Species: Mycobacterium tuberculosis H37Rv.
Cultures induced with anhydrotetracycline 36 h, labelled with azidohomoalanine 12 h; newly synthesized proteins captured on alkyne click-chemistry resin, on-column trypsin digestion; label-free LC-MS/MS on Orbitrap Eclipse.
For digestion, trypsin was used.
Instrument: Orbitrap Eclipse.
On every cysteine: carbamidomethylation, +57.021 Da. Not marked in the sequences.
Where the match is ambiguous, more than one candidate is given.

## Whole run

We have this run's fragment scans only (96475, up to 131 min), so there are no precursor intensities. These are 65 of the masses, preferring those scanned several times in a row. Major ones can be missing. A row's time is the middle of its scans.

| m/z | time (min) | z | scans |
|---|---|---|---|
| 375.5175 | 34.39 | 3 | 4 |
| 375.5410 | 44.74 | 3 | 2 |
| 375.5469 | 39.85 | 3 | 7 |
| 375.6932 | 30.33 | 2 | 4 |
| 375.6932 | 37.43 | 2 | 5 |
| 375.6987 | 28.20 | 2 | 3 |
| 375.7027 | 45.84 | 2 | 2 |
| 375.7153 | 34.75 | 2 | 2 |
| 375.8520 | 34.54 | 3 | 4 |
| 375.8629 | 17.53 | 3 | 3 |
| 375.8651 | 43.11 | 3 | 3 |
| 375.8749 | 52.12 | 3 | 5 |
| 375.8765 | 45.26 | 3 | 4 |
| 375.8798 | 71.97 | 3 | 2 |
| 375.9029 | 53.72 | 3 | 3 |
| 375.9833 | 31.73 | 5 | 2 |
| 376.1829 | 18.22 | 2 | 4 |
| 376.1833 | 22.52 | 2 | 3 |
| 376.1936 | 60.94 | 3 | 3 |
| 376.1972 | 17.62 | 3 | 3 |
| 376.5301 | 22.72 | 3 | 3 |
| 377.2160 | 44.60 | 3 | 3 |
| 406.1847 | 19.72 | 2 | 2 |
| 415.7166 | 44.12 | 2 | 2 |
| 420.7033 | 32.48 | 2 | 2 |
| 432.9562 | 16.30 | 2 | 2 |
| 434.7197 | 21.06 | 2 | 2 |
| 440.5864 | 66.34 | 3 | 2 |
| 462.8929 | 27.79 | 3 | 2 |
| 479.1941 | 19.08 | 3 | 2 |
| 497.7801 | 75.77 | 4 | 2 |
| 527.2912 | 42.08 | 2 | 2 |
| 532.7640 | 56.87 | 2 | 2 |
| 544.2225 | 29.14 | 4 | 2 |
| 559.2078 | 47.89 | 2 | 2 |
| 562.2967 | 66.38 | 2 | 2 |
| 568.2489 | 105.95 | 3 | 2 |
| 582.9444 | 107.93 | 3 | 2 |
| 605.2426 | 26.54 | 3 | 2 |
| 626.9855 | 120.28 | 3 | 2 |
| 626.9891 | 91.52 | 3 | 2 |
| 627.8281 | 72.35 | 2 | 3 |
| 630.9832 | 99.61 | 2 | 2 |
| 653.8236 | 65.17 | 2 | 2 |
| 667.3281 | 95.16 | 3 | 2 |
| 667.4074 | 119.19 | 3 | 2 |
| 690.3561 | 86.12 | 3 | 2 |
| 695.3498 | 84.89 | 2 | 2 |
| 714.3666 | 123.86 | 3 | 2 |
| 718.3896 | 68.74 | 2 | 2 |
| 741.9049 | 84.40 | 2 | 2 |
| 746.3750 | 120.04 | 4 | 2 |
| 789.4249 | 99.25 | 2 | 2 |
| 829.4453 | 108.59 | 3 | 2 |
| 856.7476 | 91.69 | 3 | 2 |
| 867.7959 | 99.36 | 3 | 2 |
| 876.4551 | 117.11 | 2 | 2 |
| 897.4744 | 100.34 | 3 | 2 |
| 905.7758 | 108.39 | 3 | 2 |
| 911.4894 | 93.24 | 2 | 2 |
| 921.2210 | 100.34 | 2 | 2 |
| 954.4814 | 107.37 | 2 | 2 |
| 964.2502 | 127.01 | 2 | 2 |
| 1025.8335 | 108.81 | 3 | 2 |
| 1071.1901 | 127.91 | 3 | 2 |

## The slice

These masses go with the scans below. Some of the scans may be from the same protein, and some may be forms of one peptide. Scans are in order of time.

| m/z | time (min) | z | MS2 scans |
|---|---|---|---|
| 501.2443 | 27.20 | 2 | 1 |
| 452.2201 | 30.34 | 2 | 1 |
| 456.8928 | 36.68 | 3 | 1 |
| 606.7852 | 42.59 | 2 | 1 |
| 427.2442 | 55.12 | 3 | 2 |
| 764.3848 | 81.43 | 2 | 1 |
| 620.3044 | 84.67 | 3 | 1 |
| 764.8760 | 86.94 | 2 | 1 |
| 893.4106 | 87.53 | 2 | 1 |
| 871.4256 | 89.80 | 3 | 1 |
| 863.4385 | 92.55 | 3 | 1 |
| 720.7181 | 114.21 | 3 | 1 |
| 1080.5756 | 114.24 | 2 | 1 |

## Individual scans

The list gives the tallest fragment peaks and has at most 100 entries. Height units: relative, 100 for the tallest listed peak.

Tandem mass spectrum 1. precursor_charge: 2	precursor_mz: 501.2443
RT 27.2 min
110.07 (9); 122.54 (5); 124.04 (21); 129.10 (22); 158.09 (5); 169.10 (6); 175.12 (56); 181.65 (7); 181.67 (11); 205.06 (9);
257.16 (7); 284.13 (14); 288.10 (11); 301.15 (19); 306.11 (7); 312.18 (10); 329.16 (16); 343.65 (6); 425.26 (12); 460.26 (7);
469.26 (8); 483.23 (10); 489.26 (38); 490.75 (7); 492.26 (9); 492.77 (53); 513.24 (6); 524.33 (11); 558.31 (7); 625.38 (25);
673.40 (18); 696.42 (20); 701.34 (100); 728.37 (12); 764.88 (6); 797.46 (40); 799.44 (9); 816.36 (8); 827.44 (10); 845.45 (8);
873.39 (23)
Call: KGDPDWQR
Reliability: 0.99
Alternative assignments: none found
From: Probable nonspecific lipid-transfer protein (Rv1627c, O06144)
Ion assignments:
y1 175.12
y3 489.26
y5 701.34
y6 816.36
y7 873.39
b3 301.15
b5 513.24
y1-NH3 158.09
b2-NH3 169.10
b3-NH3 284.13
Likely interfering peptide: GM(ox)TATVIHR [z=2] - b2 205.06, b3 306.11, y2 312.18, y3 425.26, y4 524.33, y5 625.38, y6 696.42, y7 797.46

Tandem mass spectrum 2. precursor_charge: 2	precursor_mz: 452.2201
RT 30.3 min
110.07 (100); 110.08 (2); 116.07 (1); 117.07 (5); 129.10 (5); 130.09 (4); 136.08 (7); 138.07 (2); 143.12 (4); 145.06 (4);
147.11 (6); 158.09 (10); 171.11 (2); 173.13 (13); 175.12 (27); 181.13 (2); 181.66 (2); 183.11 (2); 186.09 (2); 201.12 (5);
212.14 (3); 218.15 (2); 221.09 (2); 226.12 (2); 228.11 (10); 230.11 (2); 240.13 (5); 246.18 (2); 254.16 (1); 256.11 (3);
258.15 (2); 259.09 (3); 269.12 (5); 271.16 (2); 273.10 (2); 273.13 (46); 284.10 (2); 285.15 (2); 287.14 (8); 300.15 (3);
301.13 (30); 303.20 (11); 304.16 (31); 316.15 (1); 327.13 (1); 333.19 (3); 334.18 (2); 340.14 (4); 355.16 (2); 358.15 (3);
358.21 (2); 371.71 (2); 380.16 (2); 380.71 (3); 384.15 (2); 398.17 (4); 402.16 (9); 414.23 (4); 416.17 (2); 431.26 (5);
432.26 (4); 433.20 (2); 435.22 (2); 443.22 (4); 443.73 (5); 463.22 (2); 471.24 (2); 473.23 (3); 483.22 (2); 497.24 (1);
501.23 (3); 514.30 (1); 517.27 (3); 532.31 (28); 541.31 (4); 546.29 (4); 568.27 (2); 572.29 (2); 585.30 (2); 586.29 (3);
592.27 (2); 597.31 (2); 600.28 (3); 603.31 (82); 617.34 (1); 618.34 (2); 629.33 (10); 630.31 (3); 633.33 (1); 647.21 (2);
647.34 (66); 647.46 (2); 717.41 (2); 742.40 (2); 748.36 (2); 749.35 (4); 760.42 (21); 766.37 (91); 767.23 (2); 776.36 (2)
Call: HYGLEER
Reliability: 0.99
Alternative assignments: none found
From: Anti-sigma factor RshA (rshA, P9WJ69)
Ion assignments:
y1 175.12
y2 304.16
y3 433.20
y4 546.29
y5 603.31
y6 766.37
b2 301.13
b3 358.15
b4 471.24
b5 600.28
y1-NH3 158.09
y2-NH3 287.14
y3-NH3 416.17
y5-H2O 585.30
y5-NH3 586.29
y6-H2O 748.36
y6-NH3 749.35
b3-H2O 340.14
a2 273.13
internal GL-CO 143.12
internal GL 171.11
internal YG 221.09
internal EE 259.09
internal GLE 300.15
internal YGL 334.18
internal YGLE 463.22
imm(H) 110.07
imm(Y) 136.08
Likely interfering peptide: GSLDTQGVK [z=2] - b2 145.06, y1 147.11, y2 246.18, b3 258.15, y3 303.20, y4 431.26, y5 532.31, y6 647.34, y7 760.42

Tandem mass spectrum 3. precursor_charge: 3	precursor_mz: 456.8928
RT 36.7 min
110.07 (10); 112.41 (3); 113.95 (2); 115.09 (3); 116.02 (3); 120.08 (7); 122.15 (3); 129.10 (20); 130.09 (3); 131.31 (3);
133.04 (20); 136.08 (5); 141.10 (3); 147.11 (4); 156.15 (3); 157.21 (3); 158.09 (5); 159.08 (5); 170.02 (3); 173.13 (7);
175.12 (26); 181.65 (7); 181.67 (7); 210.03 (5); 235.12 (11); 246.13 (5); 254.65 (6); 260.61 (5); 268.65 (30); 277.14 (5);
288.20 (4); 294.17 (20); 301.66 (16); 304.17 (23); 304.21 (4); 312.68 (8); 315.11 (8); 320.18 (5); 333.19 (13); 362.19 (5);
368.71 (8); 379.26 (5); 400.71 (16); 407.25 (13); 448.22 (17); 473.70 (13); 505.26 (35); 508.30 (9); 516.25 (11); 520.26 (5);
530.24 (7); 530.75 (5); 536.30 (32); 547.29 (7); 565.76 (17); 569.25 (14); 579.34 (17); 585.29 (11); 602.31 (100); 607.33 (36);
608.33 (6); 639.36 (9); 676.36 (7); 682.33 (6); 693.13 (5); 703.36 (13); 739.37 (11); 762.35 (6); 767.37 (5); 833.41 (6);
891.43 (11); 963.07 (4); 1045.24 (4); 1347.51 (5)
Call: RHLEACPGCLR
Reliability: 0.99
Alternative assignments: none found
From: Anti-sigma factor RshA (rshA, P9WJ69)
Ion assignments:
y1 175.12
y2 288.20
y4 505.26
y5 602.31
y5++ 301.66
y6 762.35
b2 294.17
b3 407.25
b4 536.30
b4++ 268.65
b5 607.33
b5++ 304.17
b6 767.37
y1-NH3 158.09
y5-NH3 585.29
b2-NH3 277.14
a3 379.26
a5 579.34
a6 739.37
internal CPG 315.11
imm(H) 110.07
imm(C(cam)) 133.04

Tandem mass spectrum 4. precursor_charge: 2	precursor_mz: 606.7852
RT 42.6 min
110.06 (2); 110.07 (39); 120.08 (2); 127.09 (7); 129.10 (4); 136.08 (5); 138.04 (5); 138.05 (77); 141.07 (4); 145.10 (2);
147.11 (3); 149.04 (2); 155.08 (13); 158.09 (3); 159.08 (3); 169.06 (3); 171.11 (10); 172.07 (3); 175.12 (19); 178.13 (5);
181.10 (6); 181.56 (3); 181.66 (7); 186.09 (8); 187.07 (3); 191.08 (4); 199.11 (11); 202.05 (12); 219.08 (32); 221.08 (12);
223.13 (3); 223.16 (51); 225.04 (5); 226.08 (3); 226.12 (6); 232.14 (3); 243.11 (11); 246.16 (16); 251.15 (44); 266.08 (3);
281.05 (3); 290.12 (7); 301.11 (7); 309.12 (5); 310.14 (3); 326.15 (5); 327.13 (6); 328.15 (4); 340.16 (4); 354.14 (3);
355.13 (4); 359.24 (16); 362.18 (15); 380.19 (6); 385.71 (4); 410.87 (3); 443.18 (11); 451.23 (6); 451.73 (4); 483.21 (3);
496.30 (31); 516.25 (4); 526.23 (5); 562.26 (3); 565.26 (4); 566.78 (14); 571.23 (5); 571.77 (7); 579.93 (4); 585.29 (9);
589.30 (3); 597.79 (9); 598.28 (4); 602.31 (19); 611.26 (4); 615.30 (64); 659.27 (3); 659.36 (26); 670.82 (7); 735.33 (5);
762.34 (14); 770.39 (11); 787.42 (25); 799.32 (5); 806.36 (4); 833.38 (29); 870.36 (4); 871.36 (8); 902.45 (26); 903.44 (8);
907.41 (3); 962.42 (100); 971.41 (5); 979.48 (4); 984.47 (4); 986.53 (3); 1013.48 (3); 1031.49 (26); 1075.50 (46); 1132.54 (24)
Compared with scan 3, the neutral mass is about 156.10 Da lighter. Recurring here: scan 3's y1, y5 and y6. Shifted by that mass: scan 3's b3 to 251.15 (b2 here), b4 to 380.19 (b3 here), b5 to 451.23 (b4 here), b6 to 611.26 (b5 here).
Call: HLEACPGCLR
Reliability: 0.99
Alternative assignments: none found
From: Anti-sigma factor RshA (rshA, P9WJ69)
Ion assignments:
y1 175.12
y5 602.31
y6 762.34
y7 833.38
y8 962.42
y9 1075.50
b2 251.15
b3 380.19
b4 451.23
b5 611.26
y1-NH3 158.09
y5-NH3 585.29
b3-H2O 362.18
a2 223.16
parent-H2O++ 597.79
parent-NH3++ 598.28
imm(H) 110.07
Likely interfering peptide: AM(ox)ANGEPTEDQYHIAR [z=3] - b2 219.08, y2 246.16, b3 290.12, y3 359.24, y4 496.30, y5 659.36, y6 787.42, y7 902.45, y8 1031.49, y9 1132.54

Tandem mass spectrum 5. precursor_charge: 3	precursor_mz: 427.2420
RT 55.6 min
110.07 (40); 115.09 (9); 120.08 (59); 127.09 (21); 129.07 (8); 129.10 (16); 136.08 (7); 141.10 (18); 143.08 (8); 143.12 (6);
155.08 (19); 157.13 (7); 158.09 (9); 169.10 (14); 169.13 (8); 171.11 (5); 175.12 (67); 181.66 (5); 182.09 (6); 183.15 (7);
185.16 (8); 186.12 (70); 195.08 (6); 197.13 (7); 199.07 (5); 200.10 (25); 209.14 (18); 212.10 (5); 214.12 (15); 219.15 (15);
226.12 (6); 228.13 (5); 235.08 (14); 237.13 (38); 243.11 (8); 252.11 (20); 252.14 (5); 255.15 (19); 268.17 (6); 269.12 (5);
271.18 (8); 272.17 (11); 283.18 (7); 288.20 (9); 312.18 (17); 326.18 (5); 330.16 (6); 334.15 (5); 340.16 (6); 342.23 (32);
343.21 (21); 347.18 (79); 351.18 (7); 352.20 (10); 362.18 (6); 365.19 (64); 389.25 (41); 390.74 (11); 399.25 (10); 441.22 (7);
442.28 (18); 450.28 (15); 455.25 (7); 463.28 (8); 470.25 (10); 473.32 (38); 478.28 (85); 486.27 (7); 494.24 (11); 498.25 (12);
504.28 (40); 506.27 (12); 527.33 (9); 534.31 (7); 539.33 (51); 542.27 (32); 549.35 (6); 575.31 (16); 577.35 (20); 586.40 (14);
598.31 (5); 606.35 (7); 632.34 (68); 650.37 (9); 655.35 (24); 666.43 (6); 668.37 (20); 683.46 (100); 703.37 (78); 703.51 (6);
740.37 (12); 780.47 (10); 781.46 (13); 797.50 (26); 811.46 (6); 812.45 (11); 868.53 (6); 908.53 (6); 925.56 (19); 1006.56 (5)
Call: HVQLVAGADTIR
Reliability: 0.99
Alternative assignments: none found
From: Probable nonspecific lipid-transfer protein (Rv1627c, O06144)
Ion assignments:
y1 175.12
y2 288.20
y3 389.25
y4 504.28
y5 575.31
y6 632.34
y7 703.37
b2 237.13
b3 365.19
b4 478.28
b5 577.35
y1-NH3 158.09
y2-NH3 271.18
y3-H2O++ 186.12
y4-H2O 486.27
b3-H2O 347.18
a2 209.14
a4 450.28
a5 549.35
internal AG 129.07
internal VA-CO 143.12
internal VA 171.11
internal AGA 200.10
internal VQ 228.13
imm(H) 110.07
Likely interfering peptide: FVNHIEPVAPR [z=3] - y2 272.17, y3 343.21, y4 442.28, b4 498.25, y5 539.33, y6 668.37, b6 740.37, y7 781.46

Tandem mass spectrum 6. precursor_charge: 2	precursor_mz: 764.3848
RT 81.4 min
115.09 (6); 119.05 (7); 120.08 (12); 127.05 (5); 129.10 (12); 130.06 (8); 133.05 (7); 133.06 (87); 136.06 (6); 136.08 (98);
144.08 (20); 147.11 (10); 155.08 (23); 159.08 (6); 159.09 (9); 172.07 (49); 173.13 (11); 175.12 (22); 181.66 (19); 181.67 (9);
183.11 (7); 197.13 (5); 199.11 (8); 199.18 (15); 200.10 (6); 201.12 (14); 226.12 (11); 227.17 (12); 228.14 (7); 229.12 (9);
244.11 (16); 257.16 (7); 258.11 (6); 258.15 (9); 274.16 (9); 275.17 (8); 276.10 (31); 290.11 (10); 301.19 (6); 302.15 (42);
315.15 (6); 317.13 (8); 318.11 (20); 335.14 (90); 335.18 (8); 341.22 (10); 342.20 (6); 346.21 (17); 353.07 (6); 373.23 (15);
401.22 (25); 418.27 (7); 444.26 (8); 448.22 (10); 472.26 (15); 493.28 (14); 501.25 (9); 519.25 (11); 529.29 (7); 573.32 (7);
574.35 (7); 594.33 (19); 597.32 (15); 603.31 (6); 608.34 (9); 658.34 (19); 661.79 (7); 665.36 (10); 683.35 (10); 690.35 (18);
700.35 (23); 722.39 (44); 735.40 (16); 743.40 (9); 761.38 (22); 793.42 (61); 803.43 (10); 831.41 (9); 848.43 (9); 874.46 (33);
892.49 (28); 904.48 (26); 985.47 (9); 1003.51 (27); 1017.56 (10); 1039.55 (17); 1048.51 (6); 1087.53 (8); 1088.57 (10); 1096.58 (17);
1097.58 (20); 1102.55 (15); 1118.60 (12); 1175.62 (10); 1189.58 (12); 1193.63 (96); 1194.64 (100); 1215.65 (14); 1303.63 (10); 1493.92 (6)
Call: NGYPGFVAGATFAQK
Reliability: 0.99
Alternative assignments: none found
From: Probable nonspecific lipid-transfer protein (Rv1627c, O06144)
Ion assignments:
y1 147.11
y2 275.17
y3 346.21
y4 493.28
y5 594.33
y6 665.36
y7 722.39
y8 793.42
y9 892.49
y10 1039.55
y11 1096.58
y12 1193.63
y12++ 597.32
b2 172.07
b3 335.14
y1-H2O 129.10
y2-NH3 258.15
y12-H2O 1175.62
b3-H2O 317.13
b3-NH3 318.11
a2 144.08
internal AGA 200.10
internal VAG 228.14
internal PGF 302.15
internal PGFV 401.22
internal TFAQ 448.22
internal PGFVA 472.26
imm(F) 120.08
imm(Y) 136.08
y11 M+1 1097.58
y12 M+1 1194.64

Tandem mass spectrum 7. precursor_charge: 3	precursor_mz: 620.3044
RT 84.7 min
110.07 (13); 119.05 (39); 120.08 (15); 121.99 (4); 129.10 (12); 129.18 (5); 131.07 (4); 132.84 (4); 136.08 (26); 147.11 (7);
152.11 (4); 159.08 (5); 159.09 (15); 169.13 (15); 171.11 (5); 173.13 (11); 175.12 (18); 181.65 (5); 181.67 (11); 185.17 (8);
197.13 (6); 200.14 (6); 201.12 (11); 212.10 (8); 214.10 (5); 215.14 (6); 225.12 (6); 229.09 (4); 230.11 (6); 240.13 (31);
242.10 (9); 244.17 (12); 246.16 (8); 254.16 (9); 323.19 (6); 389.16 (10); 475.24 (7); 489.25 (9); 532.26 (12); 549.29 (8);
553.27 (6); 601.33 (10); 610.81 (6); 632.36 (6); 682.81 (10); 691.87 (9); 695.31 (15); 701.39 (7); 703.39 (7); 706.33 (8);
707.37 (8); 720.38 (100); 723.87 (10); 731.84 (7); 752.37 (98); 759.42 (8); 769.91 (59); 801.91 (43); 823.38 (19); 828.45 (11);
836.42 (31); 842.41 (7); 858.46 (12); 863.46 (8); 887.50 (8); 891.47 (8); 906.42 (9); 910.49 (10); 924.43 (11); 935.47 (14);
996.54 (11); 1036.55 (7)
Call: RM(ox)DLYGATVEDFAQVK
Reliability: 0.85
Alternative assignments: none found
From: Probable nonspecific lipid-transfer protein (Rv1627c, O06144)
Ion assignments:
y1 147.11
y6 707.37
y7 836.42
y8 935.47
y9 1036.55
b4 532.26
b5 695.31
b7 823.38
b8 924.43
y1-H2O 129.10
b8-H2O 906.42
imm(F) 120.08
imm(Y) 136.08

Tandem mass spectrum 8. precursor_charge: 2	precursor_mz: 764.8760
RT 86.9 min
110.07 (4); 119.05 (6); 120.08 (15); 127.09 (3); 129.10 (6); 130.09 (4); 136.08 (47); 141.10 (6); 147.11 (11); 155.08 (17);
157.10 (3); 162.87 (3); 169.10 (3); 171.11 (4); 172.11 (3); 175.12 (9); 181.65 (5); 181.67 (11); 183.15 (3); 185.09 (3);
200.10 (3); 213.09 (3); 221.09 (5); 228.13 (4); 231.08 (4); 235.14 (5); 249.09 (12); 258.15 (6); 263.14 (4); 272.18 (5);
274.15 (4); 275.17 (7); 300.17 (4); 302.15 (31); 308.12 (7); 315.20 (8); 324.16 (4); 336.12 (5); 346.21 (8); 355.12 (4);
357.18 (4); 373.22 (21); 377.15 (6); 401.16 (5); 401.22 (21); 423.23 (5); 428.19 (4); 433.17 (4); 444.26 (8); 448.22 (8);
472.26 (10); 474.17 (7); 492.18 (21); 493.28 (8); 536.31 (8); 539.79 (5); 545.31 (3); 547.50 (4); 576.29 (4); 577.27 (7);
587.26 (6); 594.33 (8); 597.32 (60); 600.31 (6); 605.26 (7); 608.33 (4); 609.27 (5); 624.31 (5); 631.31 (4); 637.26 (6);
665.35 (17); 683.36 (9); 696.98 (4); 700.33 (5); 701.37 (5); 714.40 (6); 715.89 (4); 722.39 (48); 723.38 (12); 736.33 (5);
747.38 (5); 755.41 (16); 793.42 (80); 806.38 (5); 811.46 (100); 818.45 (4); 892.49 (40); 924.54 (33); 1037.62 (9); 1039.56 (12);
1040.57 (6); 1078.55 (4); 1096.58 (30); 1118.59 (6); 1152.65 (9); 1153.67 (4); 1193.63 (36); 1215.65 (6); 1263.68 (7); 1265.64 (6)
Against scan 6, the neutral mass is about 0.98 Da heavier. Recurring here: that scan's y5, y7, y8, y9, y10, y11, y12 and y12++. Moved by the same mass: scan 6's b3 to 336.12.
Call: N(deam)GYPGFVAGATFAQK
Reliability: 0.98
Alternative assignments: none found
From: Probable nonspecific lipid-transfer protein (Rv1627c, O06144)
Ion assignments:
y1 147.11
y2 275.17
y3 346.21
y4 493.28
y5 594.33
y7 722.39
y8 793.42
y9 892.49
y10 1039.56
y11 1096.58
y12 1193.63
y12++ 597.32
b3 336.12
b4 433.17
b6 637.26
b7 736.33
y1-H2O 129.10
y1-NH3 130.09
y2-NH3 258.15
y11-H2O++ 539.79
a3 308.12
internal PG-CO 127.09
internal PG 155.08
internal VA 171.11
internal AQ-CO 172.11
internal AQ 200.10
internal VAG 228.13
internal PGF 302.15
internal PGFV 401.22
internal TFAQ 448.22
internal PGFVA 472.26
imm(F) 120.08
imm(Y) 136.08

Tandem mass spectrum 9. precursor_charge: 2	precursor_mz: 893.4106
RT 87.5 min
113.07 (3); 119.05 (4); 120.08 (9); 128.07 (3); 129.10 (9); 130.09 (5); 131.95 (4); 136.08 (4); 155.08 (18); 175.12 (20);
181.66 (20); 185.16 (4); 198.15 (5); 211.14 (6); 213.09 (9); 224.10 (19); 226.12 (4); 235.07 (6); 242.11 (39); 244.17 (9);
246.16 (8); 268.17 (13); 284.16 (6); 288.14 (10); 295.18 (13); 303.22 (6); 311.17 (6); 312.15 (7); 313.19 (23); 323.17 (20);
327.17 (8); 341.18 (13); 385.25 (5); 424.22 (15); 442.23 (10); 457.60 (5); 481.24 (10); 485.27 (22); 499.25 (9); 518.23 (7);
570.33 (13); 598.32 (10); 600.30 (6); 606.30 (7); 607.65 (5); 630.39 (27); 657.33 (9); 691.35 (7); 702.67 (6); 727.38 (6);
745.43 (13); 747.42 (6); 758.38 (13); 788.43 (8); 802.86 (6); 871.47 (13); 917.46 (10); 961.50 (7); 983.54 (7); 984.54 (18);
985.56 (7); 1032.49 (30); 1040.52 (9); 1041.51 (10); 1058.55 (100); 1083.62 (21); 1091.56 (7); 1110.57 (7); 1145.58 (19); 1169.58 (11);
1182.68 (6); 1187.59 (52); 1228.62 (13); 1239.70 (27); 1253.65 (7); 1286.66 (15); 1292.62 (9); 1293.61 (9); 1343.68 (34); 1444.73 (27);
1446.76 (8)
Call: no confident match

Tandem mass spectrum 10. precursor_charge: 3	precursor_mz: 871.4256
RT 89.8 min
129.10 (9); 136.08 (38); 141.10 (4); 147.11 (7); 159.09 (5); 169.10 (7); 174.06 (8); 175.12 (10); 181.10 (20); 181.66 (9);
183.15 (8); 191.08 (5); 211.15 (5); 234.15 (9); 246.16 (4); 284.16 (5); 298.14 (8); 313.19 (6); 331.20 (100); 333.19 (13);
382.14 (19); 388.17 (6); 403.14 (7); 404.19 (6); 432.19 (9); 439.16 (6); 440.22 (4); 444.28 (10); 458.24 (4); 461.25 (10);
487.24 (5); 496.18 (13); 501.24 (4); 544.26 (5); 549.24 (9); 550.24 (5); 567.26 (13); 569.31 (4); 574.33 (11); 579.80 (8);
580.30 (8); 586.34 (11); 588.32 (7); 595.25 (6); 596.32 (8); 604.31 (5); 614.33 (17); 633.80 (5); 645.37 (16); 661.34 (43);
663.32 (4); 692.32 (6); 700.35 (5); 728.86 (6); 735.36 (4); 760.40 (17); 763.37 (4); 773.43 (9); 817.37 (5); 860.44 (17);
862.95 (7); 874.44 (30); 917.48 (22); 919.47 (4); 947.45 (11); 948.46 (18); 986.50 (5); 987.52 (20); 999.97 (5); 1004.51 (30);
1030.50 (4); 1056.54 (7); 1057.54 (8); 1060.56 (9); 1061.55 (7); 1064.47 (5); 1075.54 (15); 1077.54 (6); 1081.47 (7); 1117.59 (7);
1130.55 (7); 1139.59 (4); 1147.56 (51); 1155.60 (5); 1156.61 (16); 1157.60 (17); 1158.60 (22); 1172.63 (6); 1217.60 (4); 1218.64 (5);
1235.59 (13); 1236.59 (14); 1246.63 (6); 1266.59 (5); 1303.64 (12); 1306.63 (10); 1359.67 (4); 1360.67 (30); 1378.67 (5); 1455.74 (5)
Call: LGWTGVPVSSSYAACASGSQALQSAR isolated at M+1
Reliability: 0.99
Alternative assignments: none found
From: Probable nonspecific lipid-transfer protein (Rv1627c, O06144)
Ion assignments:
y1 175.12
y2 246.16
y3 333.19
y4 461.25
y5 574.33
y6 645.37
y7 773.43
y9 917.48
y10 1004.51
y11 1075.54
y12 1235.59
y13 1306.63
b4 458.24
b6 614.33
y10-H2O 986.50
y11-H2O 1057.54
y14-H2O 1359.67
b4-H2O 440.22
b6-H2O 596.32
a6 586.34
internal PVS 284.16
internal QAL 313.19
imm(Y) 136.08
imm(W) 159.09
y12 M+1 1236.59
y14-H2O M+1 1360.67

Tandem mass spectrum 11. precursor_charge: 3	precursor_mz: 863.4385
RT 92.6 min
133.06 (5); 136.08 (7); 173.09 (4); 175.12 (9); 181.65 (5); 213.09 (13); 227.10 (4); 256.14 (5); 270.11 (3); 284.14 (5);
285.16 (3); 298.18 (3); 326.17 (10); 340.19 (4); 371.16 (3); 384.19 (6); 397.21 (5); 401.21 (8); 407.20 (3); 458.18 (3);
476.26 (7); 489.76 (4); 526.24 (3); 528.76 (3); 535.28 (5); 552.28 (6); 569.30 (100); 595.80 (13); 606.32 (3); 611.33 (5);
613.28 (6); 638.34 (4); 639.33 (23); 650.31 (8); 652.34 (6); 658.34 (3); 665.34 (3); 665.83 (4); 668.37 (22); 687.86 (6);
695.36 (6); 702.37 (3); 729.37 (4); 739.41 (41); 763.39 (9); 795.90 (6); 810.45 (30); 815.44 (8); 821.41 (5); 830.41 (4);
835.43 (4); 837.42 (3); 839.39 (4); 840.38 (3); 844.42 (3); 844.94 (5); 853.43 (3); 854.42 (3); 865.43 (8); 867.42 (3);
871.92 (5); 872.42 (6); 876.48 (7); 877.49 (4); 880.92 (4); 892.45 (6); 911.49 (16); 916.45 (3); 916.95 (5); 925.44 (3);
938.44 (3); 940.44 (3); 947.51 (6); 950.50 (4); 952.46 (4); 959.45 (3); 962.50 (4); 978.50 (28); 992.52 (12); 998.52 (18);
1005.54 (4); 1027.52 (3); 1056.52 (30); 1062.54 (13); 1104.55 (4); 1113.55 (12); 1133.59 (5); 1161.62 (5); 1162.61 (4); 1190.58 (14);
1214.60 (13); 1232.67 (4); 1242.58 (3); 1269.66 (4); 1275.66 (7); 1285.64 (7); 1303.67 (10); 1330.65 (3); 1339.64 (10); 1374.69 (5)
Call: YPQHLPELPDIATDSTAAVPAPER
Reliability: 0.99
Alternative assignments: none found
From: Probable nonspecific lipid-transfer protein (Rv1627c, O06144)
Ion assignments:
y1 175.12
y3 401.21
y5 569.30
y5++ 285.16
y6 668.37
y7 739.41
y8 810.45
y9 911.49
y10 998.52
y11 1113.55
y12 1214.60
y13 1285.64
b4 526.24
b5 639.33
b7 865.43
b8 978.50
b8++ 489.76
b10 1190.58
b10++ 595.80
b11 1303.67
b11++ 652.34
b12 1374.69
b12++ 687.86
b14++ 795.90
b17++ 925.44
y3-NH3 384.19
y5-NH3 552.28
y17-H2O++ 853.43
b13-H2O++ 729.37
b15-H2O++ 830.41
b16-H2O++ 880.92
b17-H2O++ 916.45
b17-NH3++ 916.95
b18-NH3++ 952.46
a5 611.33
a8 950.50
internal AT 173.09
internal PD 213.09
internal PE 227.10
internal LPD 326.17
internal LPE 340.19
internal PDIA 397.21
internal PQHL 476.26
internal PDIATD 613.28
imm(Y) 136.08
Likely interfering peptide: VEHVVCDVTSTAQVDALIDSTTAR [z=3] - y5 535.28, y6 650.31, y7 763.39, y8 876.48, b8 938.44, y9 947.51, y10 1062.54

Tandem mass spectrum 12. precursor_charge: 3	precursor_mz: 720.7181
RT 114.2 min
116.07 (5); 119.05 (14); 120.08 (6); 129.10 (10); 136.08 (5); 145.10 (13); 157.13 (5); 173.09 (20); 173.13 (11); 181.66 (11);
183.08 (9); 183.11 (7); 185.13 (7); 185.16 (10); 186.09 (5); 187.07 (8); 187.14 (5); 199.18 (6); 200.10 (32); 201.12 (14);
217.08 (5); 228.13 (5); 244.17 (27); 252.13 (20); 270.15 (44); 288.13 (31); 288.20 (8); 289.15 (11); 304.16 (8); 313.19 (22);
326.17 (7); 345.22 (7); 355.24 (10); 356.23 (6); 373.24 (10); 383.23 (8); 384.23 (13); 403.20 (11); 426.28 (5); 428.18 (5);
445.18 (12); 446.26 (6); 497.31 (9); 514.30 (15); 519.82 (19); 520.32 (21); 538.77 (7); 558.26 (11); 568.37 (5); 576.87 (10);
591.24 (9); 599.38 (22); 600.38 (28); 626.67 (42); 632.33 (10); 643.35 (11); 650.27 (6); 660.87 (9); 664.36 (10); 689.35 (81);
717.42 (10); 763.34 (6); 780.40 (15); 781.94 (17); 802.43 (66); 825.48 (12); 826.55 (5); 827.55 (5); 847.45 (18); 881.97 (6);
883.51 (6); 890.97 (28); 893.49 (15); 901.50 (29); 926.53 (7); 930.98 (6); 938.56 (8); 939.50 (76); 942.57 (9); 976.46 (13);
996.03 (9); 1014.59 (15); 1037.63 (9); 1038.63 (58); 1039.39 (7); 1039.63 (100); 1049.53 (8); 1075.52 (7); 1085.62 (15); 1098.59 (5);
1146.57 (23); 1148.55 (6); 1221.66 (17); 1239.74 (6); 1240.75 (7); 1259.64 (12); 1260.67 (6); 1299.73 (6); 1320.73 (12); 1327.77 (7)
Call: AQILAGFCDVALVIGADTTPK
Reliability: 0.99
Alternative assignments: none found
From: Probable nonspecific lipid-transfer protein (Rv1627c, O06144)
Ion assignments:
y2 244.17
y3 345.22
y4 446.26
y6 632.33
y7 689.35
y8 802.43
y9 901.50
y10 1014.59
y11 1085.62
y13 1299.73
b2 200.10
b3 313.19
b4 426.28
b5 497.31
b9 976.46
b10 1075.52
b11 1146.57
b12 1259.64
y1-H2O 129.10
b2-NH3 183.08
internal QIL 355.24
imm(F) 120.08

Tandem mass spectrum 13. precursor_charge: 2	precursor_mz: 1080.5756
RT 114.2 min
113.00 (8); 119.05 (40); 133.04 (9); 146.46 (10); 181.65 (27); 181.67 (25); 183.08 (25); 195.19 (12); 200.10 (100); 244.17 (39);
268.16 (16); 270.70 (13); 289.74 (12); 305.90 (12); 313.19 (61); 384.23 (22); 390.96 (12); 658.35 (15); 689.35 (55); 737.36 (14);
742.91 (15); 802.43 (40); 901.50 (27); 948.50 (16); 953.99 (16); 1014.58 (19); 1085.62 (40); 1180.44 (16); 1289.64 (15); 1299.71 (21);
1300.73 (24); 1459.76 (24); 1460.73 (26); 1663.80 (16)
Same neutral mass as scan 12, at another charge and at about the same time. Recurring here: scan 12's b3, y2, y7, y8, y9, y10, y11 and y13.
Call: AQILAGFCDVALVIGADTTPK
Reliability: 0.99
Alternative assignments: none found
From: Probable nonspecific lipid-transfer protein (Rv1627c, O06144)
Ion assignments:
y2 244.17
y7 689.35
y8 802.43
y9 901.50
y10 1014.58
y11 1085.62
y13 1299.71
y14 1459.76
b2 200.10
b3 313.19
b2-NH3 183.08
imm(C(cam)) 133.04

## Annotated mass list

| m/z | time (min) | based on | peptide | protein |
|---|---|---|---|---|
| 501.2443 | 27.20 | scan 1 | KGDPDWQR | Probable nonspecific lipid-transfer protein (O06144) |
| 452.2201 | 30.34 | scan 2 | HYGLEER | rshA |
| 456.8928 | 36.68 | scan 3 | RHLEACPGCLR | rshA |
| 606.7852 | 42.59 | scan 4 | HLEACPGCLR | rshA |
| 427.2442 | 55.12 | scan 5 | HVQLVAGADTIR | Probable nonspecific lipid-transfer protein (O06144) |
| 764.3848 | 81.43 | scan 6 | NGYPGFVAGATFAQK | Probable nonspecific lipid-transfer protein (O06144) |
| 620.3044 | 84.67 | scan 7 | RM(ox)DLYGATVEDFAQVK | Probable nonspecific lipid-transfer protein (O06144) |
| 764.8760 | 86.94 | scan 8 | N(deam)GYPGFVAGATFAQK | Probable nonspecific lipid-transfer protein (O06144) |
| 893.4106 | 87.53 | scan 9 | unlabelled | - |
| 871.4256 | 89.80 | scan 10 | LGWTGVPVSSSYAACASGSQALQSAR isolated at M+1 | Probable nonspecific lipid-transfer protein (O06144) |
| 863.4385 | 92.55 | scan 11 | YPQHLPELPDIATDSTAAVPAPER | Probable nonspecific lipid-transfer protein (O06144) |
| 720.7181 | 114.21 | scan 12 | AQILAGFCDVALVIGADTTPK | Probable nonspecific lipid-transfer protein (O06144) |
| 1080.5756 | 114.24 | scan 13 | AQILAGFCDVALVIGADTTPK | Probable nonspecific lipid-transfer protein (O06144) |

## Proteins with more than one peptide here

- Scans 1, 5, 6, 7, 8, 10, 11, 12 and 13: 7 peptides of Probable nonspecific lipid-transfer protein (Rv1627c, O06144). These scans cover residues 47-120, 131-138, 157-172 and 252-275 of its 402 residues.
- Scans 2, 3 and 4: 3 peptides of Anti-sigma factor RshA (rshA, P9WJ69). These scans cover residues 48-65 of its 101 residues.